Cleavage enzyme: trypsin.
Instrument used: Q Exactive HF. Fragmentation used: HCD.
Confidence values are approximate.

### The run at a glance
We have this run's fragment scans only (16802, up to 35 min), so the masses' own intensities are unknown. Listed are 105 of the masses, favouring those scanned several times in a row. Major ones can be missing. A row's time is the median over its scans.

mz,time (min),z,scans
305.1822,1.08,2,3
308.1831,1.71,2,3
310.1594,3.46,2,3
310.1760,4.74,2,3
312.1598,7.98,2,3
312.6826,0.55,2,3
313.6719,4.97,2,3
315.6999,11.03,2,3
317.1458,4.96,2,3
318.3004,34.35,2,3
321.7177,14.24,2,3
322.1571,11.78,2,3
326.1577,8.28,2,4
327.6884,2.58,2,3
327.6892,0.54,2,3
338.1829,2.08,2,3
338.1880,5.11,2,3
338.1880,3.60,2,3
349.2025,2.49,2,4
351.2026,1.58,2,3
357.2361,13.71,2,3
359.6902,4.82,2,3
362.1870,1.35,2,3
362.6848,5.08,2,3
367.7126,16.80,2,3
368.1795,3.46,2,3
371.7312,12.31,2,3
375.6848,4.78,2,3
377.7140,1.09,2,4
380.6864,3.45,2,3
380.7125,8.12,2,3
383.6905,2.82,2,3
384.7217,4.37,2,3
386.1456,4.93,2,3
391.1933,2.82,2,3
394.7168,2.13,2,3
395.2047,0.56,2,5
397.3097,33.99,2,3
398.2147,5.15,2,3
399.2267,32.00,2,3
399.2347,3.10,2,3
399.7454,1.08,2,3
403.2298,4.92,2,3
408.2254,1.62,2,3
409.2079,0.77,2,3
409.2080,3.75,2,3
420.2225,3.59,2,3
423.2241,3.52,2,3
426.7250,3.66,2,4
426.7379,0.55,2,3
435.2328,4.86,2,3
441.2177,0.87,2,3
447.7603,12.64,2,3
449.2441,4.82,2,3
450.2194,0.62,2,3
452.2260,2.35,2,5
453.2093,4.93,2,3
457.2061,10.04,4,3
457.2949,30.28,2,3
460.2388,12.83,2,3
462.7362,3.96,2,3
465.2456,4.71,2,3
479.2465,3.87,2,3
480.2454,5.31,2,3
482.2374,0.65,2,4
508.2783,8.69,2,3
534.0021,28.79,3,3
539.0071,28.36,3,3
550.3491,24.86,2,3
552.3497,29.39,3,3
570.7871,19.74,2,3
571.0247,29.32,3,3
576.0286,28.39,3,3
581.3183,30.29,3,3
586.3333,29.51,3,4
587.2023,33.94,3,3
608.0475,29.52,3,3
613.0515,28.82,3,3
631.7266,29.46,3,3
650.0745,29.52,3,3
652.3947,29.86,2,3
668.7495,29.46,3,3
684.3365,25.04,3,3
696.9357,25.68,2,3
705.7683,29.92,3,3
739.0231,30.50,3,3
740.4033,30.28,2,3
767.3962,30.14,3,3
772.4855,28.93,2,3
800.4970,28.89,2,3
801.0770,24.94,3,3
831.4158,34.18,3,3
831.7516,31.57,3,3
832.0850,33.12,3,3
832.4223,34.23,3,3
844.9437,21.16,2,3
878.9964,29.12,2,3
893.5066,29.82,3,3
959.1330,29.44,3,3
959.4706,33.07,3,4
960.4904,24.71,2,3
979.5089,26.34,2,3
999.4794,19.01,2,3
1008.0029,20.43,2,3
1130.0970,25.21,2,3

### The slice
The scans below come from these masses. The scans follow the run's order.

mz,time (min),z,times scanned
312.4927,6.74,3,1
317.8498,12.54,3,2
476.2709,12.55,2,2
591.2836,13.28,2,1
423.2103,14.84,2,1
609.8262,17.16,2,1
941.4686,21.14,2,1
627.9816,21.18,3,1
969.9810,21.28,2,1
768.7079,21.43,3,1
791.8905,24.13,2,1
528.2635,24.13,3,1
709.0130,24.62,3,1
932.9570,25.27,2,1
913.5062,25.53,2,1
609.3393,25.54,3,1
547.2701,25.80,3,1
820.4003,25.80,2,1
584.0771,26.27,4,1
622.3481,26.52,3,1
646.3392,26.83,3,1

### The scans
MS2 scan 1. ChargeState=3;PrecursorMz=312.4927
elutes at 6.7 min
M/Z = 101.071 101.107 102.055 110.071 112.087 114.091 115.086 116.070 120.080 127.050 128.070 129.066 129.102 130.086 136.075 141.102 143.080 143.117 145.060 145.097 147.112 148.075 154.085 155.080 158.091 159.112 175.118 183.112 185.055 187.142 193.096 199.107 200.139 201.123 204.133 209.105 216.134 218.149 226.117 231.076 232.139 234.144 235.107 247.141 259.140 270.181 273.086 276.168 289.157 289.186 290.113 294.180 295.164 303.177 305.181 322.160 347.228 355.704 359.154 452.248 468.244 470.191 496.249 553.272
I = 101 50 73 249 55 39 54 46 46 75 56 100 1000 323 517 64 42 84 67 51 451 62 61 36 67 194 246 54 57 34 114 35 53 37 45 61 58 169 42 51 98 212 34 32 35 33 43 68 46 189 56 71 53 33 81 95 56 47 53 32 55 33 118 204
Proposed peptide: KDDETLSK (probable, 95%)
Peaks accounted for: 101.11 a1; 102.06 Imm-E; 129.10 y1-18; 130.09 y1-17; 147.11 y1; 216.13 a2; 226.12 b2-18; 234.14 y2; 347.23 y3; 359.15 b3; 470.19 b4-18

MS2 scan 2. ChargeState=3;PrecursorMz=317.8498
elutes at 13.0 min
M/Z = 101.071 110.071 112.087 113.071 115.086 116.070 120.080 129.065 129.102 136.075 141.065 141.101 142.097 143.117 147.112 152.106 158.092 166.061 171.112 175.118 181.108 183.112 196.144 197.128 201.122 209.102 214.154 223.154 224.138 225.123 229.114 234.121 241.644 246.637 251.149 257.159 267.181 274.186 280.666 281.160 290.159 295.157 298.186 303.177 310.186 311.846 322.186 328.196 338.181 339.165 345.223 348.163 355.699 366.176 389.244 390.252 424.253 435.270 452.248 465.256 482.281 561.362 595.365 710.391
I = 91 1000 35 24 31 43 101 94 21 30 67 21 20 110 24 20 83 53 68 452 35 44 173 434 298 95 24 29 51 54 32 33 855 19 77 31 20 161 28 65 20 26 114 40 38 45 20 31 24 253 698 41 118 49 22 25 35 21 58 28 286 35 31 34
Proposed peptide: QLDLHAVR (secure, 99%)
Peaks accounted for: 101.07 a1; 110.07 Imm-H; 112.09 Imm-R-17; 143.12 int(AV-28); 158.09 y1-17; 171.11 int(AV); 175.12 y1; 181.11 int(HA-28); 209.10 int(HA); 214.15 a2; 223.15 int(LH-28); 224.14 b2-18; 225.12 b2-17; 241.64 y4^2; 251.15 int(LH); 257.16 y2-17; 274.19 y2; 295.16 b5-18^2; 298.19 y5^2; 311.85 parent-18^3; 322.19 int(LHA); 328.20 y3-17; 339.17 b3-18; 345.22 y3; 355.70 y6^2; 366.18 int(DLH); 452.25 b4-18; 465.26 y4-17; 482.28 y4; 595.37 y5; 710.39 y6

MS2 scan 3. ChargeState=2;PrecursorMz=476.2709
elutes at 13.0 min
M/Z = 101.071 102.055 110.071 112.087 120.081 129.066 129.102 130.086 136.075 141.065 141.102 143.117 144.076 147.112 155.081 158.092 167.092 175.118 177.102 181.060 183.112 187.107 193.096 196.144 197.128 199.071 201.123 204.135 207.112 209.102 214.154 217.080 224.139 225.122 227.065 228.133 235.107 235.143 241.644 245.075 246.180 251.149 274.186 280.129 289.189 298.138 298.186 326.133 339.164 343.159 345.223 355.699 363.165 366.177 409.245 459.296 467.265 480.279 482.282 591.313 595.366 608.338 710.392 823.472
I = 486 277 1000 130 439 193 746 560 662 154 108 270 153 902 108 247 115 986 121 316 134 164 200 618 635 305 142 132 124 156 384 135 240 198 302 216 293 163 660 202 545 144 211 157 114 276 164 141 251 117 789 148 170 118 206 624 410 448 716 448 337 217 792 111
The same neutral mass as scan 2, in a different charge state and at about the same time. Recurring here: that scan's y2, y3, y4, y4^2, y5, y5^2, y6 and y6^2.
Proposed peptide: QLDLHAVR (secure, 99%)
Peaks accounted for: 101.07 a1; 110.07 Imm-H; 112.09 Imm-R-17; 158.09 y1-17; 175.12 y1; 214.15 a2; 224.14 b2-18; 225.12 b2-17; 241.64 y4^2; 274.19 y2; 298.19 y5^2; 339.16 b3-18; 345.22 y3; 355.70 y6^2; 366.18 int(DLH); 467.27 parent-18^2; 482.28 y4; 595.37 y5; 710.39 y6; 823.47 y7

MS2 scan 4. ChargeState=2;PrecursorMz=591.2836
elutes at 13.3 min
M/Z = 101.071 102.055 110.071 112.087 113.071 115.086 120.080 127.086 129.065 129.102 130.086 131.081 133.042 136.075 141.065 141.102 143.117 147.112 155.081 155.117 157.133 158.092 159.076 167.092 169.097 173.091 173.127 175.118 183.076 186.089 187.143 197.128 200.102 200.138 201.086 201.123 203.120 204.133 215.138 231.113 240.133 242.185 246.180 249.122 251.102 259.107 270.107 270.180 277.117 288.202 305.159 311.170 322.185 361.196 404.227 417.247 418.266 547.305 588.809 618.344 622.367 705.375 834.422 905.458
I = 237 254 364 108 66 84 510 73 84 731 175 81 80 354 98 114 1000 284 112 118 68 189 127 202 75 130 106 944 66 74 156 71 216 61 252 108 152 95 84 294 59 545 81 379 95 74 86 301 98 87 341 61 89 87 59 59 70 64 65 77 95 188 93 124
Proposed peptide: EFAESAEATVK (probable, 90%)
Peaks accounted for: 102.06 a1; 120.08 Imm-F; 129.10 y1-18; 130.09 y1-17; 147.11 y1; 246.18 y2; 249.12 a2; 259.11 b2-18; 277.12 b2; 418.27 y4; 547.31 y5; 618.34 y6; 705.38 y7; 834.42 y8; 905.46 y9

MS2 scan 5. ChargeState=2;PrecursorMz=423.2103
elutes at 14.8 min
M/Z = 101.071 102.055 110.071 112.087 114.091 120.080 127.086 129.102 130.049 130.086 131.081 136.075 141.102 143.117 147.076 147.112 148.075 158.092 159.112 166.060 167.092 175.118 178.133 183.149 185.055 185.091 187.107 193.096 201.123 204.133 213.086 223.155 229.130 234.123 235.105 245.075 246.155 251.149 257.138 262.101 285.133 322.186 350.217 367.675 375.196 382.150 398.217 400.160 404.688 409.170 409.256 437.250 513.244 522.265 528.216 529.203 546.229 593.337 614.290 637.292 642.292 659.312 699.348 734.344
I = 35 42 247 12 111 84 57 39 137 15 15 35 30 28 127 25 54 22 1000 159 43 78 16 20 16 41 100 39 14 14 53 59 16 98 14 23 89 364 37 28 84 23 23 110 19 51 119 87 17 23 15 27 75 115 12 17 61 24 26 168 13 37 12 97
Proposed peptide: SVIHFDQ (secure, 99%)
Peaks accounted for: 101.07 Imm-Q; 110.07 Imm-H; 120.08 Imm-F; 130.05 y1-17; 147.08 y1; 159.11 a2; 187.11 b2; 223.16 int(IH-28); 245.08 y2-17; 251.15 int(IH); 257.14 int(HF-28); 262.10 y2; 285.13 int(HF); 350.22 int(VIH); 398.22 int(IHF); 400.16 int(HFD); 409.17 y3; 409.26 a4; 437.25 b4; 513.24 int(IHFD); 528.22 y4-18; 529.20 y4-17; 546.23 y4; 642.29 y5-17; 659.31 y5; 699.35 b6

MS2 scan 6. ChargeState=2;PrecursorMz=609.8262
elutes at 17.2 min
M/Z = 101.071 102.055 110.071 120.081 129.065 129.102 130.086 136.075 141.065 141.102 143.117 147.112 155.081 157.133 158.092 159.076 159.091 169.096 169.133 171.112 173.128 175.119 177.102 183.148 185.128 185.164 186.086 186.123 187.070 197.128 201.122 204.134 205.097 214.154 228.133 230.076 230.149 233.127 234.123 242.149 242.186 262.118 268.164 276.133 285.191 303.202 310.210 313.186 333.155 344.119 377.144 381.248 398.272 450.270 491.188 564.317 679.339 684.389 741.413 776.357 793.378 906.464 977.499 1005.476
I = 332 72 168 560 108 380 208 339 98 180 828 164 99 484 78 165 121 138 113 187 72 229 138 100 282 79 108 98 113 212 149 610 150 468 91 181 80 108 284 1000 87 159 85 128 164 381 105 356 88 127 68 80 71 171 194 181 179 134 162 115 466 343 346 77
Proposed peptide: unidentified

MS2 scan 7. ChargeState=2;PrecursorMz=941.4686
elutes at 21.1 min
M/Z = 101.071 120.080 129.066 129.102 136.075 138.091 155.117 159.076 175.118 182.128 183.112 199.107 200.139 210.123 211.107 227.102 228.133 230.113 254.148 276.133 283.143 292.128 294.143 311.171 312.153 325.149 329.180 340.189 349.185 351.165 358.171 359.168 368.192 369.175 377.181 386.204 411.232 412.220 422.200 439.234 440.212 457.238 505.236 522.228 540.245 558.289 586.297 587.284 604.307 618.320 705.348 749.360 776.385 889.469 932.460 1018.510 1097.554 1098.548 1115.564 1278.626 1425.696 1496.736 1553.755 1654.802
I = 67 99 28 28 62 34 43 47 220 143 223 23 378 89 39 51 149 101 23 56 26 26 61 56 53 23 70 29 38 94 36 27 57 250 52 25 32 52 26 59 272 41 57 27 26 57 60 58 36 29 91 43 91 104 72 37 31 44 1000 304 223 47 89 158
Proposed peptide: QVTGAFYPELASLNTDR (secure, 99%)
Peaks accounted for: 101.07 a1; 120.08 Imm-F; 129.07 int(GA); 136.08 Imm-Y; 159.08 int(TG); 175.12 y1; 199.11 int(PE-28); 200.14 a2; 210.12 b2-18; 211.11 b2-17; 227.10 int(PE); 228.13 b2; 230.11 int(TGA); 276.13 int(GAF); 311.17 b3-18; 312.15 b3-17; 329.18 b3; 368.19 b4-18; 369.18 b4-17; 377.18 int(TGAF); 386.20 b4; 440.21 b5-17; 457.24 b5; 505.24 y4; 558.29 y10^2; 586.30 b6-18; 587.28 b6-17; 604.31 b6; 618.32 y5; 705.35 y6; 749.36 b7-18; 776.39 y7; 889.47 y8; 932.46 parent-18^2; 1018.51 y9; 1097.55 y10-18; 1098.55 y10-17; 1115.56 y10; 1278.63 y11; 1425.70 y12; 1496.74 y13; 1553.76 y14; 1654.80 y15

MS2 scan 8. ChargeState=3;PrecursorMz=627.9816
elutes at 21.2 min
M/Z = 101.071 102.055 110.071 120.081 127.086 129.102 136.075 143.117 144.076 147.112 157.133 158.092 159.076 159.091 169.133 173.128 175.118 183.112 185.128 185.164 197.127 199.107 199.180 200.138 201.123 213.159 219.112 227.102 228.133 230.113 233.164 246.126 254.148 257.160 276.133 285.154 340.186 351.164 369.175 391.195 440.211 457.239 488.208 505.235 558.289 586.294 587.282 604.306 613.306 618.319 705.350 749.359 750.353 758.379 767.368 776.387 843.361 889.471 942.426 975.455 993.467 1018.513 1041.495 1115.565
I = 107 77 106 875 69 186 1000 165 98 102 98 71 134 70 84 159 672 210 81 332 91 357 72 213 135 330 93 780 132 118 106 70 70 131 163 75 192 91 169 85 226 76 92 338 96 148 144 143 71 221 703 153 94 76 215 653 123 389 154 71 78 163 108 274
The same neutral mass as scan 7, at another charge and at about the same time. Recurring here: scan 7's y4, y5, y6, y7, y8, y9, y10 and y10^2.
Proposed peptide: QVTGAFYPELASLNTDR (secure, 99%)
Peaks accounted for: 101.07 a1; 102.06 Imm-E; 120.08 Imm-F; 136.08 Imm-Y; 157.13 int(LA-28); 158.09 y1-17; 159.08 int(TG); 173.13 int(VT-28); 175.12 y1; 183.11 int(VT-18); 185.13 int(LA); 199.11 int(PE-28); 200.14 a2; 201.12 int(VT); 219.11 int(AF); 227.10 int(PE); 228.13 b2; 230.11 int(TGA); 276.13 int(GAF); 340.19 int(PEL); 369.18 b4-17; 391.20 y3; 440.21 b5-17; 457.24 b5; 488.21 y4-17; 505.24 y4; 558.29 y10^2; 586.29 b6-18; 587.28 b6-17; 604.31 b6; 618.32 y5; 705.35 y6; 749.36 b7-18; 758.38 y7-18; 767.37 b7; 776.39 y7; 889.47 y8; 975.46 b9-18; 993.47 b9; 1018.51 y9; 1115.57 y10

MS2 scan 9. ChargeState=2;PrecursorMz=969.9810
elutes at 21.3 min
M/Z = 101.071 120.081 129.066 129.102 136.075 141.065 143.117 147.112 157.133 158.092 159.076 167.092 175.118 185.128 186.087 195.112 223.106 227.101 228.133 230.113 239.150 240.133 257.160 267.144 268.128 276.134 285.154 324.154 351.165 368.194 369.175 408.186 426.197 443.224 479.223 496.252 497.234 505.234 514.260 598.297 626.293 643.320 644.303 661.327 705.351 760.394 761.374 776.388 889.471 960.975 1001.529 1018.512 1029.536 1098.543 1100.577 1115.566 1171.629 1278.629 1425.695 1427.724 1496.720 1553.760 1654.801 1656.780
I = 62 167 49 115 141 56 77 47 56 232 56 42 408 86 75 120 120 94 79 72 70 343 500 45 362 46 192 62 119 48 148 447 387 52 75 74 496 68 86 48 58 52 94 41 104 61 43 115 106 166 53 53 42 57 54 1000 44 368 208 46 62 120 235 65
Proposed peptide: no peptide assigned

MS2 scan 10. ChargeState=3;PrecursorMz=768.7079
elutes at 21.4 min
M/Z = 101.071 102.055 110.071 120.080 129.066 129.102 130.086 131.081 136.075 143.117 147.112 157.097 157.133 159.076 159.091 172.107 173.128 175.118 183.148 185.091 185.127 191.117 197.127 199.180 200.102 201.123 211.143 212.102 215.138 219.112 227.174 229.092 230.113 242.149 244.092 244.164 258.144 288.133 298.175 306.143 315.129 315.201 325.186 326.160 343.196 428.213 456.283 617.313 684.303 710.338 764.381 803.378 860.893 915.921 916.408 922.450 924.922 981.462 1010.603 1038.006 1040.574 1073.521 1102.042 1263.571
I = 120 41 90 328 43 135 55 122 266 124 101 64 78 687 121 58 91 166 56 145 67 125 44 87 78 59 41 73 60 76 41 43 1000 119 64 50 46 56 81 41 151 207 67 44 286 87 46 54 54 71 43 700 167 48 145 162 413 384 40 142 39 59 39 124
Proposed peptide: TGALIQDWRPEDSAFWQQR (secure, 99%)
Peaks accounted for: 101.07 Imm-Q; 102.06 Imm-E; 120.08 Imm-F; 129.07 int(GA); 131.08 a2; 157.13 int(AL-28); 159.08 b2; 159.09 Imm-W; 175.12 y1; 185.13 int(AL); 191.12 int(AF-28); 199.18 int(LI-28); 212.10 b3-18; 219.11 int(AF); 227.17 int(LI); 230.11 b3; 242.15 int(IQ); 244.09 int(QD); 288.13 int(SAF-18); 306.14 int(SAF); 315.20 a4; 325.19 b4-18; 343.20 b4; 456.28 b5; 617.31 y4; 710.34 y11^2; 764.38 y5; 803.38 y12^2; 860.89 y13^2; 915.92 y14-18^2; 916.41 y14-17^2; 922.45 y7; 924.92 y14^2; 981.46 y15^2; 1038.01 y16^2; 1073.52 y17^2; 1102.04 y18^2; 1263.57 y10

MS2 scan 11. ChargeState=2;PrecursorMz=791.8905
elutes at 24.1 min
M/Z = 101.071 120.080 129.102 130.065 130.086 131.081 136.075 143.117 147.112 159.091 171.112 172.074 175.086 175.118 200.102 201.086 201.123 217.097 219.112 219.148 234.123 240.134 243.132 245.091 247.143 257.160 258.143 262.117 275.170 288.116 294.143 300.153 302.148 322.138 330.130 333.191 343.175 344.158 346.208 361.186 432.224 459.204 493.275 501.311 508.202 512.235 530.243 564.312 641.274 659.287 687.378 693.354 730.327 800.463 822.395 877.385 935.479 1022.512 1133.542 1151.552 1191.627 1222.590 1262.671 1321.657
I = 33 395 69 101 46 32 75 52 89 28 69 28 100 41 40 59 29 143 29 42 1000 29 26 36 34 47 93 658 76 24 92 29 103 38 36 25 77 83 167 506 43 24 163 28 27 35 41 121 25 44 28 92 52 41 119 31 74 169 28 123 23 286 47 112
Proposed peptide: NFVAESIEEAFAQK (uncertain, 50%); else NFVAESLEEAFAQK (uncertain, 50%)
Fragments explained for the leading candidate: 101.07 Imm-Q; 120.08 Imm-F; 129.10 y1-18; 130.09 y1-17; 143.12 int(VA-28); 147.11 y1; 171.11 int(VA); 200.10 int(AQ); 201.09 int(AE); 201.12 int(SI); 219.11 int(AF); 219.15 int(FV-28); 234.12 a2; 243.13 int(IE); 245.09 b2-17; 247.14 int(FV); 257.16 y2-18; 258.14 y2-17; 262.12 b2; 275.17 y2; 288.12 int(AES); 300.15 int(VAE); 330.13 int(EEA); 333.19 a3; 343.18 b3-18; 344.16 b3-17; 346.21 y3; 361.19 b3; 432.22 b4; 459.20 int(ESIE); 493.28 y4; 564.31 y5; 693.35 y6; 822.40 y7; 935.48 y8; 1022.51 y9; 1133.54 y10-18; 1151.55 y10; 1222.59 y11; 1321.66 y12

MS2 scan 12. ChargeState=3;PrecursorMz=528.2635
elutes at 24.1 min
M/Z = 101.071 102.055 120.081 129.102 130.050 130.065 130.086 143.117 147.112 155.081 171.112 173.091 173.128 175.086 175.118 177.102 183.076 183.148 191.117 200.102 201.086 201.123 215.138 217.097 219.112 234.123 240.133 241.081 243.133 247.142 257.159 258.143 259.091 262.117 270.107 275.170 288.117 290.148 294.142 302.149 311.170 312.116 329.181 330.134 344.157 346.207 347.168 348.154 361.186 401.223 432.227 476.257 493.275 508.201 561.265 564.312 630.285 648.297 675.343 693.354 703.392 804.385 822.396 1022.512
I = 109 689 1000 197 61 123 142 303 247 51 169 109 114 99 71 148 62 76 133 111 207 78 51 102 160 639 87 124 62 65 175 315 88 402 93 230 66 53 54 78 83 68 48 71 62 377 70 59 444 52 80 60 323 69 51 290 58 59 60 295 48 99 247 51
Proposed peptide: NFVAESIEEAFAQK (uncertain, 50%); else NFVAESLEEAFAQK (uncertain, 50%)
Fragments explained for the leading candidate: 101.07 Imm-Q; 102.06 Imm-E; 120.08 Imm-F; 129.10 y1-18; 130.09 y1-17; 143.12 int(VA-28); 147.11 y1; 171.11 int(VA); 173.09 int(AE-28); 173.13 int(SI-28); 183.08 int(AE-18); 191.12 int(AF-28); 200.10 int(AQ); 201.09 int(AE); 201.12 int(SI); 215.14 int(IE-28); 219.11 int(AF); 234.12 a2; 241.08 int(EE-18); 243.13 int(IE); 247.14 y4^2; 257.16 y2-18; 258.14 y2-17; 259.09 int(EE); 262.12 b2; 270.11 int(AES-18); 275.17 y2; 288.12 int(AES); 290.15 int(AFA); 329.18 y3-17; 344.16 b3-17; 346.21 y3; 347.17 int(FAQ); 348.15 int(EAF); 361.19 b3; 432.23 b4; 493.28 y4; 561.27 b5; 564.31 y5; 630.29 b6-18; 648.30 b6; 675.34 y6-18; 693.35 y6; 804.39 y7-18; 822.40 y7; 1022.51 y9

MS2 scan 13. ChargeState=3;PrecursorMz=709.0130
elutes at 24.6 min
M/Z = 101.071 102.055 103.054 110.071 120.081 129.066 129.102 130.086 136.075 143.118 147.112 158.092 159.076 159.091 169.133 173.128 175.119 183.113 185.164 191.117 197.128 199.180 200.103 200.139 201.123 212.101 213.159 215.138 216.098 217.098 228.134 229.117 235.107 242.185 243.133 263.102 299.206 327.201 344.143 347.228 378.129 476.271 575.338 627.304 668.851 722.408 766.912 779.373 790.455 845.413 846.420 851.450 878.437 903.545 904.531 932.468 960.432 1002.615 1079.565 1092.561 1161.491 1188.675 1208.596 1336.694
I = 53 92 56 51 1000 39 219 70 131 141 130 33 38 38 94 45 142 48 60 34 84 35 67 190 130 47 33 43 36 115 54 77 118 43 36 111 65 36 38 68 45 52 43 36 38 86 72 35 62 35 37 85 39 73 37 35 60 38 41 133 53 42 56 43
Proposed peptide: FDDTNPVKEDIEFVESIK (secure, 99%)
Peaks accounted for: 102.06 Imm-E; 120.08 Imm-F; 129.10 y1-18; 130.09 y1-17; 147.11 y1; 169.13 int(PV-28); 173.13 int(SI-28); 183.11 int(SI-18); 197.13 int(PV); 201.12 int(SI); 212.10 int(NP); 215.14 int(IE-28); 216.10 int(TN); 229.12 int(DI); 235.11 a2; 242.19 y2-18; 243.13 int(IE); 263.10 b2; 347.23 y3; 378.13 b3; 476.27 y4; 575.34 y5; 668.85 y11^2; 722.41 y6; 766.91 y13^2; 851.45 y7; 1079.57 y9; 1208.60 y10; 1336.69 y11

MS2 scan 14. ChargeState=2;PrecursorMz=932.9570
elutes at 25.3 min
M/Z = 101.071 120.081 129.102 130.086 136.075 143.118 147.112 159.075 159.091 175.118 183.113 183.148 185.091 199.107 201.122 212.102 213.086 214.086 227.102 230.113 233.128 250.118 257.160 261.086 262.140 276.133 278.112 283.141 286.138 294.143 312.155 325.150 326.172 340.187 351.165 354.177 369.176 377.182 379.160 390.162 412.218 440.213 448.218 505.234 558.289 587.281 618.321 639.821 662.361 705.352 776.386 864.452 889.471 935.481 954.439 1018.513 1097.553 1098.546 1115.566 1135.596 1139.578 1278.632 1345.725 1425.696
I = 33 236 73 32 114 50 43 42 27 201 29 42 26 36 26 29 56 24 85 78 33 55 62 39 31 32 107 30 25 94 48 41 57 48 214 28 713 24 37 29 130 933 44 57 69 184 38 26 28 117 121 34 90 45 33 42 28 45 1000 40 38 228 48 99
Compared with scan 7, the neutral mass is about 17.02 Da lighter. Shared peaks include that scan's y6, y7, y8, y9, y10, y10^2, y11 and y12. Shifted by that mass: that scan's b3 to 312.16, b4 to 369.18, b5 to 440.21, b6 to 587.28.
Proposed peptide: [Gln->pyro-Glu]-QVTGAFYPELASLNTDR (secure, 99%)
Peaks accounted for: 101.07 Imm-Q; 120.08 Imm-F; 136.08 Imm-Y; 159.08 int(TG); 175.12 y1; 183.11 a2; 199.11 int(PE-28); 201.12 int(VT); 212.10 int(TGA-18); 227.10 int(PE); 230.11 int(TGA); 276.13 int(GAF); 294.14 b3-18; 312.16 b3; 340.19 int(PEL); 351.17 b4-18; 369.18 b4; 377.18 int(TGAF); 390.16 int(YPE); 412.22 a5; 440.21 b5; 505.23 y4; 558.29 y10^2; 587.28 b6; 618.32 y5; 639.82 y11^2; 705.35 y6; 776.39 y7; 889.47 y8; 1018.51 y9; 1097.55 y10-18; 1098.55 y10-17; 1115.57 y10; 1278.63 y11; 1425.70 y12

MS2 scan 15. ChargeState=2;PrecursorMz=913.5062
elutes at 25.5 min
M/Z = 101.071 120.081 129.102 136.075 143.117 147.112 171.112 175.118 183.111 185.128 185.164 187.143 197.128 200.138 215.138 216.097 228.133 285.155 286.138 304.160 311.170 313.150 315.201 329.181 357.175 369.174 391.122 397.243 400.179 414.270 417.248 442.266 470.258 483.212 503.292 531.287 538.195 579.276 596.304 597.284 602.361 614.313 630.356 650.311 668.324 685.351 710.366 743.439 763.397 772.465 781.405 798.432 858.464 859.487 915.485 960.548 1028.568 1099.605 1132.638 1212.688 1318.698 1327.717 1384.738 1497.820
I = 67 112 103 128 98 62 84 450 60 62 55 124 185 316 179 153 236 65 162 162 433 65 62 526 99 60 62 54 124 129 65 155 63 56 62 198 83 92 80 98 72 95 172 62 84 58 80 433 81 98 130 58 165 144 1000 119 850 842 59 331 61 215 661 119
Proposed peptide: LTNLGDLALGDIVNIER (secure, 99%)
Peaks accounted for: 143.12 int(LG-28); 171.11 int(LG); 175.12 y1; 185.13 int(LA); 187.14 a2; 197.13 b2-18; 200.14 int(NL-28); 215.14 b2; 216.10 int(TN); 228.13 int(NL); 285.16 int(NLG); 286.14 int(LGD); 304.16 y2; 311.17 b3-18; 329.18 b3; 357.18 int(NIE); 400.18 int(NLGD); 414.27 a4; 417.25 y3; 442.27 b4; 531.29 y4; 596.30 b6-18; 597.28 b6-17; 614.31 b6; 630.36 y5; 710.37 b7-17; 743.44 y6; 781.41 b8-17; 798.43 b8; 858.46 y7; 915.49 y8; 1028.57 y9; 1099.61 y10; 1212.69 y11; 1327.72 y12; 1384.74 y13; 1497.82 y14

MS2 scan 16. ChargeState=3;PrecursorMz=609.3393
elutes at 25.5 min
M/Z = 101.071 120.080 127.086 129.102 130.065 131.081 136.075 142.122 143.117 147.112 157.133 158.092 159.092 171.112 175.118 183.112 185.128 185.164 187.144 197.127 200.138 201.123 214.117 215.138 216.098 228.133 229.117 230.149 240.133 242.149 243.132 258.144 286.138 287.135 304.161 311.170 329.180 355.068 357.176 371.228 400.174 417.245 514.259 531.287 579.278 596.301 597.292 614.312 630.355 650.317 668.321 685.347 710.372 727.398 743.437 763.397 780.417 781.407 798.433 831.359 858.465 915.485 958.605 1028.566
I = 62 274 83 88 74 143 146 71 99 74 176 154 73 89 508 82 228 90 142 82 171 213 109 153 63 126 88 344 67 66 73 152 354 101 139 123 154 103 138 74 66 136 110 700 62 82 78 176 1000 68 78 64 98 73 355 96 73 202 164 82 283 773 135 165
The same neutral mass as scan 15, at another charge and at about the same time. Recurring here: that scan's y2, y3, y4, y5, y6, y7, y8 and y9.
Proposed peptide: LTNLGDLALGDIVNIER (secure, 99%)
Peaks accounted for: 143.12 int(LG-28); 157.13 int(LA-28); 158.09 y1-17; 171.11 int(LG); 175.12 y1; 185.13 int(LA); 187.14 a2; 197.13 b2-18; 200.14 int(NL-28); 201.12 int(DL-28); 214.12 int(VN); 215.14 b2; 216.10 int(TN); 228.13 int(NL); 229.12 int(DL); 242.15 int(ALG); 243.13 int(IE); 286.14 int(LGD); 287.14 y2-17; 304.16 y2; 311.17 b3-18; 329.18 b3; 357.18 int(NIE); 417.25 y3; 514.26 y4-17; 531.29 y4; 596.30 b6-18; 614.31 b6; 630.36 y5; 710.37 b7-17; 727.40 b7; 743.44 y6; 780.42 b8-18; 781.41 b8-17; 798.43 b8; 858.47 y7; 915.49 y8; 1028.57 y9

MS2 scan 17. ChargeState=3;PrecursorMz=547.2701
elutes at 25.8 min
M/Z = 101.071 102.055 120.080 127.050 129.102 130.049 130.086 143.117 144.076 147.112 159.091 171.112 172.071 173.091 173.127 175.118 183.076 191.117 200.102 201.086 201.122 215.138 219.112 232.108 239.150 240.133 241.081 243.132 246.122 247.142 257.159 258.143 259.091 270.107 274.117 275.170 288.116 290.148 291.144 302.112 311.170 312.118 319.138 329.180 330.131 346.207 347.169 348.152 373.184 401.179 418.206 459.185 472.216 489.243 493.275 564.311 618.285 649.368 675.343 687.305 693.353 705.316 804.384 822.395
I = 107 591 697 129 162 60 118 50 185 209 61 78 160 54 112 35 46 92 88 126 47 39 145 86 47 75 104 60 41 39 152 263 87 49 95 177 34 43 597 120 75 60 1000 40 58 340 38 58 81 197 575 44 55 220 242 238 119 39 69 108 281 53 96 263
Proposed peptide: [Carbamidomethyl]-NFVAESIEEAFAQK (probable, 85%); else anything else (outside chance, 15%)
Peaks accounted for: 101.07 Imm-Q; 102.06 Imm-E; 120.08 Imm-F; 129.10 y1-18; 130.09 y1-17; 143.12 int(VA-28); 144.08 a1; 147.11 y1; 171.11 int(VA); 172.07 b1; 173.09 int(AE-28); 173.13 int(SI-28); 183.08 int(AE-18); 191.12 int(AF-28); 200.10 int(AQ); 201.09 int(AE); 201.12 int(SI); 215.14 int(IE-28); 219.11 int(AF); 241.08 int(EE-18); 243.13 int(IE); 247.14 y4^2; 257.16 y2-18; 258.14 y2-17; 259.09 int(EE); 270.11 int(AES-18); 275.17 y2; 288.12 int(AES); 290.15 int(AFA); 291.14 a2; 302.11 b2-17; 319.14 b2; 329.18 y3-17; 346.21 y3; 347.17 int(FAQ); 348.15 int(EAF); 401.18 b3-17; 418.21 b3; 472.22 b4-17; 489.24 b4; 493.28 y4; 564.31 y5; 618.29 b5; 675.34 y6-18; 687.31 b6-18; 693.35 y6; 705.32 b6; 804.38 y7-18; 822.40 y7

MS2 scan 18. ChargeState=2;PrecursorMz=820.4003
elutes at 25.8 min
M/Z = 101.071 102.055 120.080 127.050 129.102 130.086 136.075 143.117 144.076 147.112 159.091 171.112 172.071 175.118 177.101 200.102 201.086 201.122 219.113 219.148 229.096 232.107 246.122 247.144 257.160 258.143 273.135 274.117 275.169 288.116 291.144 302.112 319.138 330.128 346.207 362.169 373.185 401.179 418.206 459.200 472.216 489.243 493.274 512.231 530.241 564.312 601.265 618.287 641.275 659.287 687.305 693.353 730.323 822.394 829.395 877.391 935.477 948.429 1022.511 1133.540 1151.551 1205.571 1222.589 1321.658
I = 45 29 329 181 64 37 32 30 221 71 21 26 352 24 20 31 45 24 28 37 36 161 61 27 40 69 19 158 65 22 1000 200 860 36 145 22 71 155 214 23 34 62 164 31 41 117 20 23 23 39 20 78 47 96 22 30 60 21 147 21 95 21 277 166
The same neutral mass as scan 17, in a different charge state and at about the same time. Shared peaks include scan 17's b5, y1, y2, y3, y4, y5, y6 and y7.
Proposed peptide: [Carbamidomethyl]-NFVAESIEEAFAQK (favoured, 65%); else anything else (outside chance, 35%)
Peaks accounted for: 101.07 Imm-Q; 102.06 Imm-E; 120.08 Imm-F; 129.10 y1-18; 130.09 y1-17; 143.12 int(VA-28); 144.08 a1; 147.11 y1; 171.11 int(VA); 172.07 b1; 200.10 int(AQ); 201.09 int(AE); 201.12 int(SI); 219.11 int(AF); 219.15 int(FV-28); 247.14 int(FV); 257.16 y2-18; 258.14 y2-17; 275.17 y2; 288.12 int(AES); 291.14 a2; 302.11 b2-17; 319.14 b2; 330.13 int(EEA); 346.21 y3; 401.18 b3-17; 418.21 b3; 472.22 b4-17; 489.24 b4; 493.27 y4; 564.31 y5; 618.29 b5; 687.31 b6-18; 693.35 y6; 822.39 y7; 935.48 y8; 1022.51 y9; 1133.54 y10-18; 1151.55 y10; 1205.57 y11-17; 1222.59 y11; 1321.66 y12

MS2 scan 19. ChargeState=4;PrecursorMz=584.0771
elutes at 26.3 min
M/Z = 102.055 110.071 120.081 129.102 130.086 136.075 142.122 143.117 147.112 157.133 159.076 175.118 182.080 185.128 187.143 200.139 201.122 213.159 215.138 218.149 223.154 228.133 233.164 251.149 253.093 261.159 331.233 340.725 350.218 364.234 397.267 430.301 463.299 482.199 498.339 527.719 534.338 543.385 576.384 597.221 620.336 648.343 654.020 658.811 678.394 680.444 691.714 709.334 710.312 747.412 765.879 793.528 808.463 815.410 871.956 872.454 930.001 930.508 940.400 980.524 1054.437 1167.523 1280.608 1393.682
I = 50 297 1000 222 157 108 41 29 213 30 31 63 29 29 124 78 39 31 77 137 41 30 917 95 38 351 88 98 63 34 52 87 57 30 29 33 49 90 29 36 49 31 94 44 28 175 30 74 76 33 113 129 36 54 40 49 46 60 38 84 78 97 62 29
Proposed peptide: IFITGGEHDLTENIIHLVLAK (secure, 99%)
Peaks accounted for: 102.06 Imm-E; 110.07 Imm-H; 120.08 Imm-F; 129.10 y1-18; 130.09 y1-17; 147.11 y1; 157.13 int(LA-28); 159.08 int(TG); 185.13 int(LA); 187.14 int(IT-28); 200.14 y2-18; 201.12 y2-17; 213.16 int(LV); 215.14 int(IT); 218.15 y2; 223.15 int(IH-28); 228.13 int(NI); 233.16 a2; 251.15 int(IH); 253.09 int(HD); 261.16 b2; 331.23 y3; 340.73 y6^2; 350.22 int(HLV); 364.23 int(IIH); 397.27 y7^2; 430.30 y4; 463.30 int(IHLV); 543.39 y5; 620.34 y17^3; 654.02 y18^3; 680.44 y6; 691.71 y19^3; 793.53 y7; 808.46 y14^2; 930.00 y17^2; 930.51 y17^2+i; 980.52 y18^2

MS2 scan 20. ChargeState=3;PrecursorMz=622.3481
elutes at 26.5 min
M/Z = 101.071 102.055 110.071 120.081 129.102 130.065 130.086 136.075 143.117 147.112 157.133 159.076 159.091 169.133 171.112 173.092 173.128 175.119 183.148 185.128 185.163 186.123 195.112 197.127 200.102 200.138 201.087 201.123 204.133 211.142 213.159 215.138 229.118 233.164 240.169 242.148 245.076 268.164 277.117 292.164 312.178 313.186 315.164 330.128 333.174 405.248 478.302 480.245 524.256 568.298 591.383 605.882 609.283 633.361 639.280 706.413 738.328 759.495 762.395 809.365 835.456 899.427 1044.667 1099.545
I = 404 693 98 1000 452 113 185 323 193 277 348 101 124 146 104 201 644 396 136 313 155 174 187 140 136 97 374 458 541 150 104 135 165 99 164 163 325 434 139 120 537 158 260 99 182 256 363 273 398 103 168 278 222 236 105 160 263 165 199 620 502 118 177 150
Proposed peptide: LAQAGILVSLFIDPDHR (secure, 99%)
Peaks accounted for: 101.07 Imm-Q; 110.07 Imm-H; 120.08 Imm-F; 157.13 a2; 175.12 y1; 185.13 b2; 242.15 int(AGI); 312.18 y2; 313.19 b3; 524.26 y4; 639.28 y5; 899.43 y7; 1099.55 y9

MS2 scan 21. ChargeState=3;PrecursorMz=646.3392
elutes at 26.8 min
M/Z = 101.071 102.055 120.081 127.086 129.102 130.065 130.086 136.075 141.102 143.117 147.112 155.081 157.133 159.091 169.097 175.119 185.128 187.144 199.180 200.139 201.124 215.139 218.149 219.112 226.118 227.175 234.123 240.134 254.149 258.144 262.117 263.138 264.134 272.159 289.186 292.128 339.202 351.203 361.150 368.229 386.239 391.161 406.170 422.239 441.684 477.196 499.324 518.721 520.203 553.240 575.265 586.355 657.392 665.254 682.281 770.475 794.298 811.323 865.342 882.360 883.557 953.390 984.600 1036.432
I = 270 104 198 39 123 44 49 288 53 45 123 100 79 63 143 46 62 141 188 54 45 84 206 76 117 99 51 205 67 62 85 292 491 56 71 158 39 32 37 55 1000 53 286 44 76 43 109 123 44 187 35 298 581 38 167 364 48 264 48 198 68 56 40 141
Proposed peptide: [Carbamidomethyl]-AYNFEEAATLLASLPAAK (favoured, 70%); else anything else (outside chance, 30%)
Peaks accounted for: 101.07 a1; 102.06 Imm-E; 120.08 Imm-F; 129.10 y1-18; 130.09 y1-17; 136.08 Imm-Y; 141.10 int(PA-28); 147.11 y1; 157.13 int(LA-28); 169.10 int(PA); 185.13 int(LA); 187.14 int(TL-28); 199.18 int(LL-28); 200.14 y2-18; 201.12 y2-17; 215.14 int(TL); 218.15 y2; 227.18 int(LL); 234.12 int(NF-28); 240.13 int(PAA); 262.12 int(NF); 264.13 a2; 272.16 y3-17; 289.19 y3; 292.13 b2; 368.23 y4-18; 386.24 y4; 391.16 int(NFE); 406.17 b3; 477.20 int(FEEA); 499.32 y5; 520.20 int(NFEE); 553.24 b4; 586.36 y6; 657.39 y7; 665.25 b5-17; 682.28 b5; 770.48 y8; 794.30 b6-17; 811.32 b6; 865.34 b7-17; 882.36 b7; 883.56 y9; 953.39 b8; 984.60 y10; 1036.43 b9-18

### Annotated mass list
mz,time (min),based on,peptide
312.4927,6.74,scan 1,KDDETLSK
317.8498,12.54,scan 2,QLDLHAVR
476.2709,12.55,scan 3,QLDLHAVR
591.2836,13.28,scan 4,EFAESAEATVK
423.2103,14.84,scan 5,SVIHFDQ
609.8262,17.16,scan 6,unknown
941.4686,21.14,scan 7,QVTGAFYPELASLNTDR
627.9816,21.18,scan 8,QVTGAFYPELASLNTDR
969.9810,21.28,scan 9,unknown
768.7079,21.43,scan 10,TGALIQDWRPEDSAFWQQR
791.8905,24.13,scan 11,NFVAESIEEAFAQK (I or L uncertain)
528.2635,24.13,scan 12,NFVAESIEEAFAQK (I or L uncertain)
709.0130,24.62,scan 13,FDDTNPVKEDIEFVESIK
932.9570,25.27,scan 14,[Gln->pyro-Glu]-QVTGAFYPELASLNTDR
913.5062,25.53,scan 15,LTNLGDLALGDIVNIER
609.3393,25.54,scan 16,LTNLGDLALGDIVNIER
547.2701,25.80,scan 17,[Carbamidomethyl]-NFVAESIEEAFAQK
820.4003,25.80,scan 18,[Carbamidomethyl]-NFVAESIEEAFAQK (uncertain)
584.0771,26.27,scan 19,IFITGGEHDLTENIIHLVLAK
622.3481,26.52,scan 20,LAQAGILVSLFIDPDHR
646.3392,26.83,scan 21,[Carbamidomethyl]-AYNFEEAATLLASLPAAK (uncertain)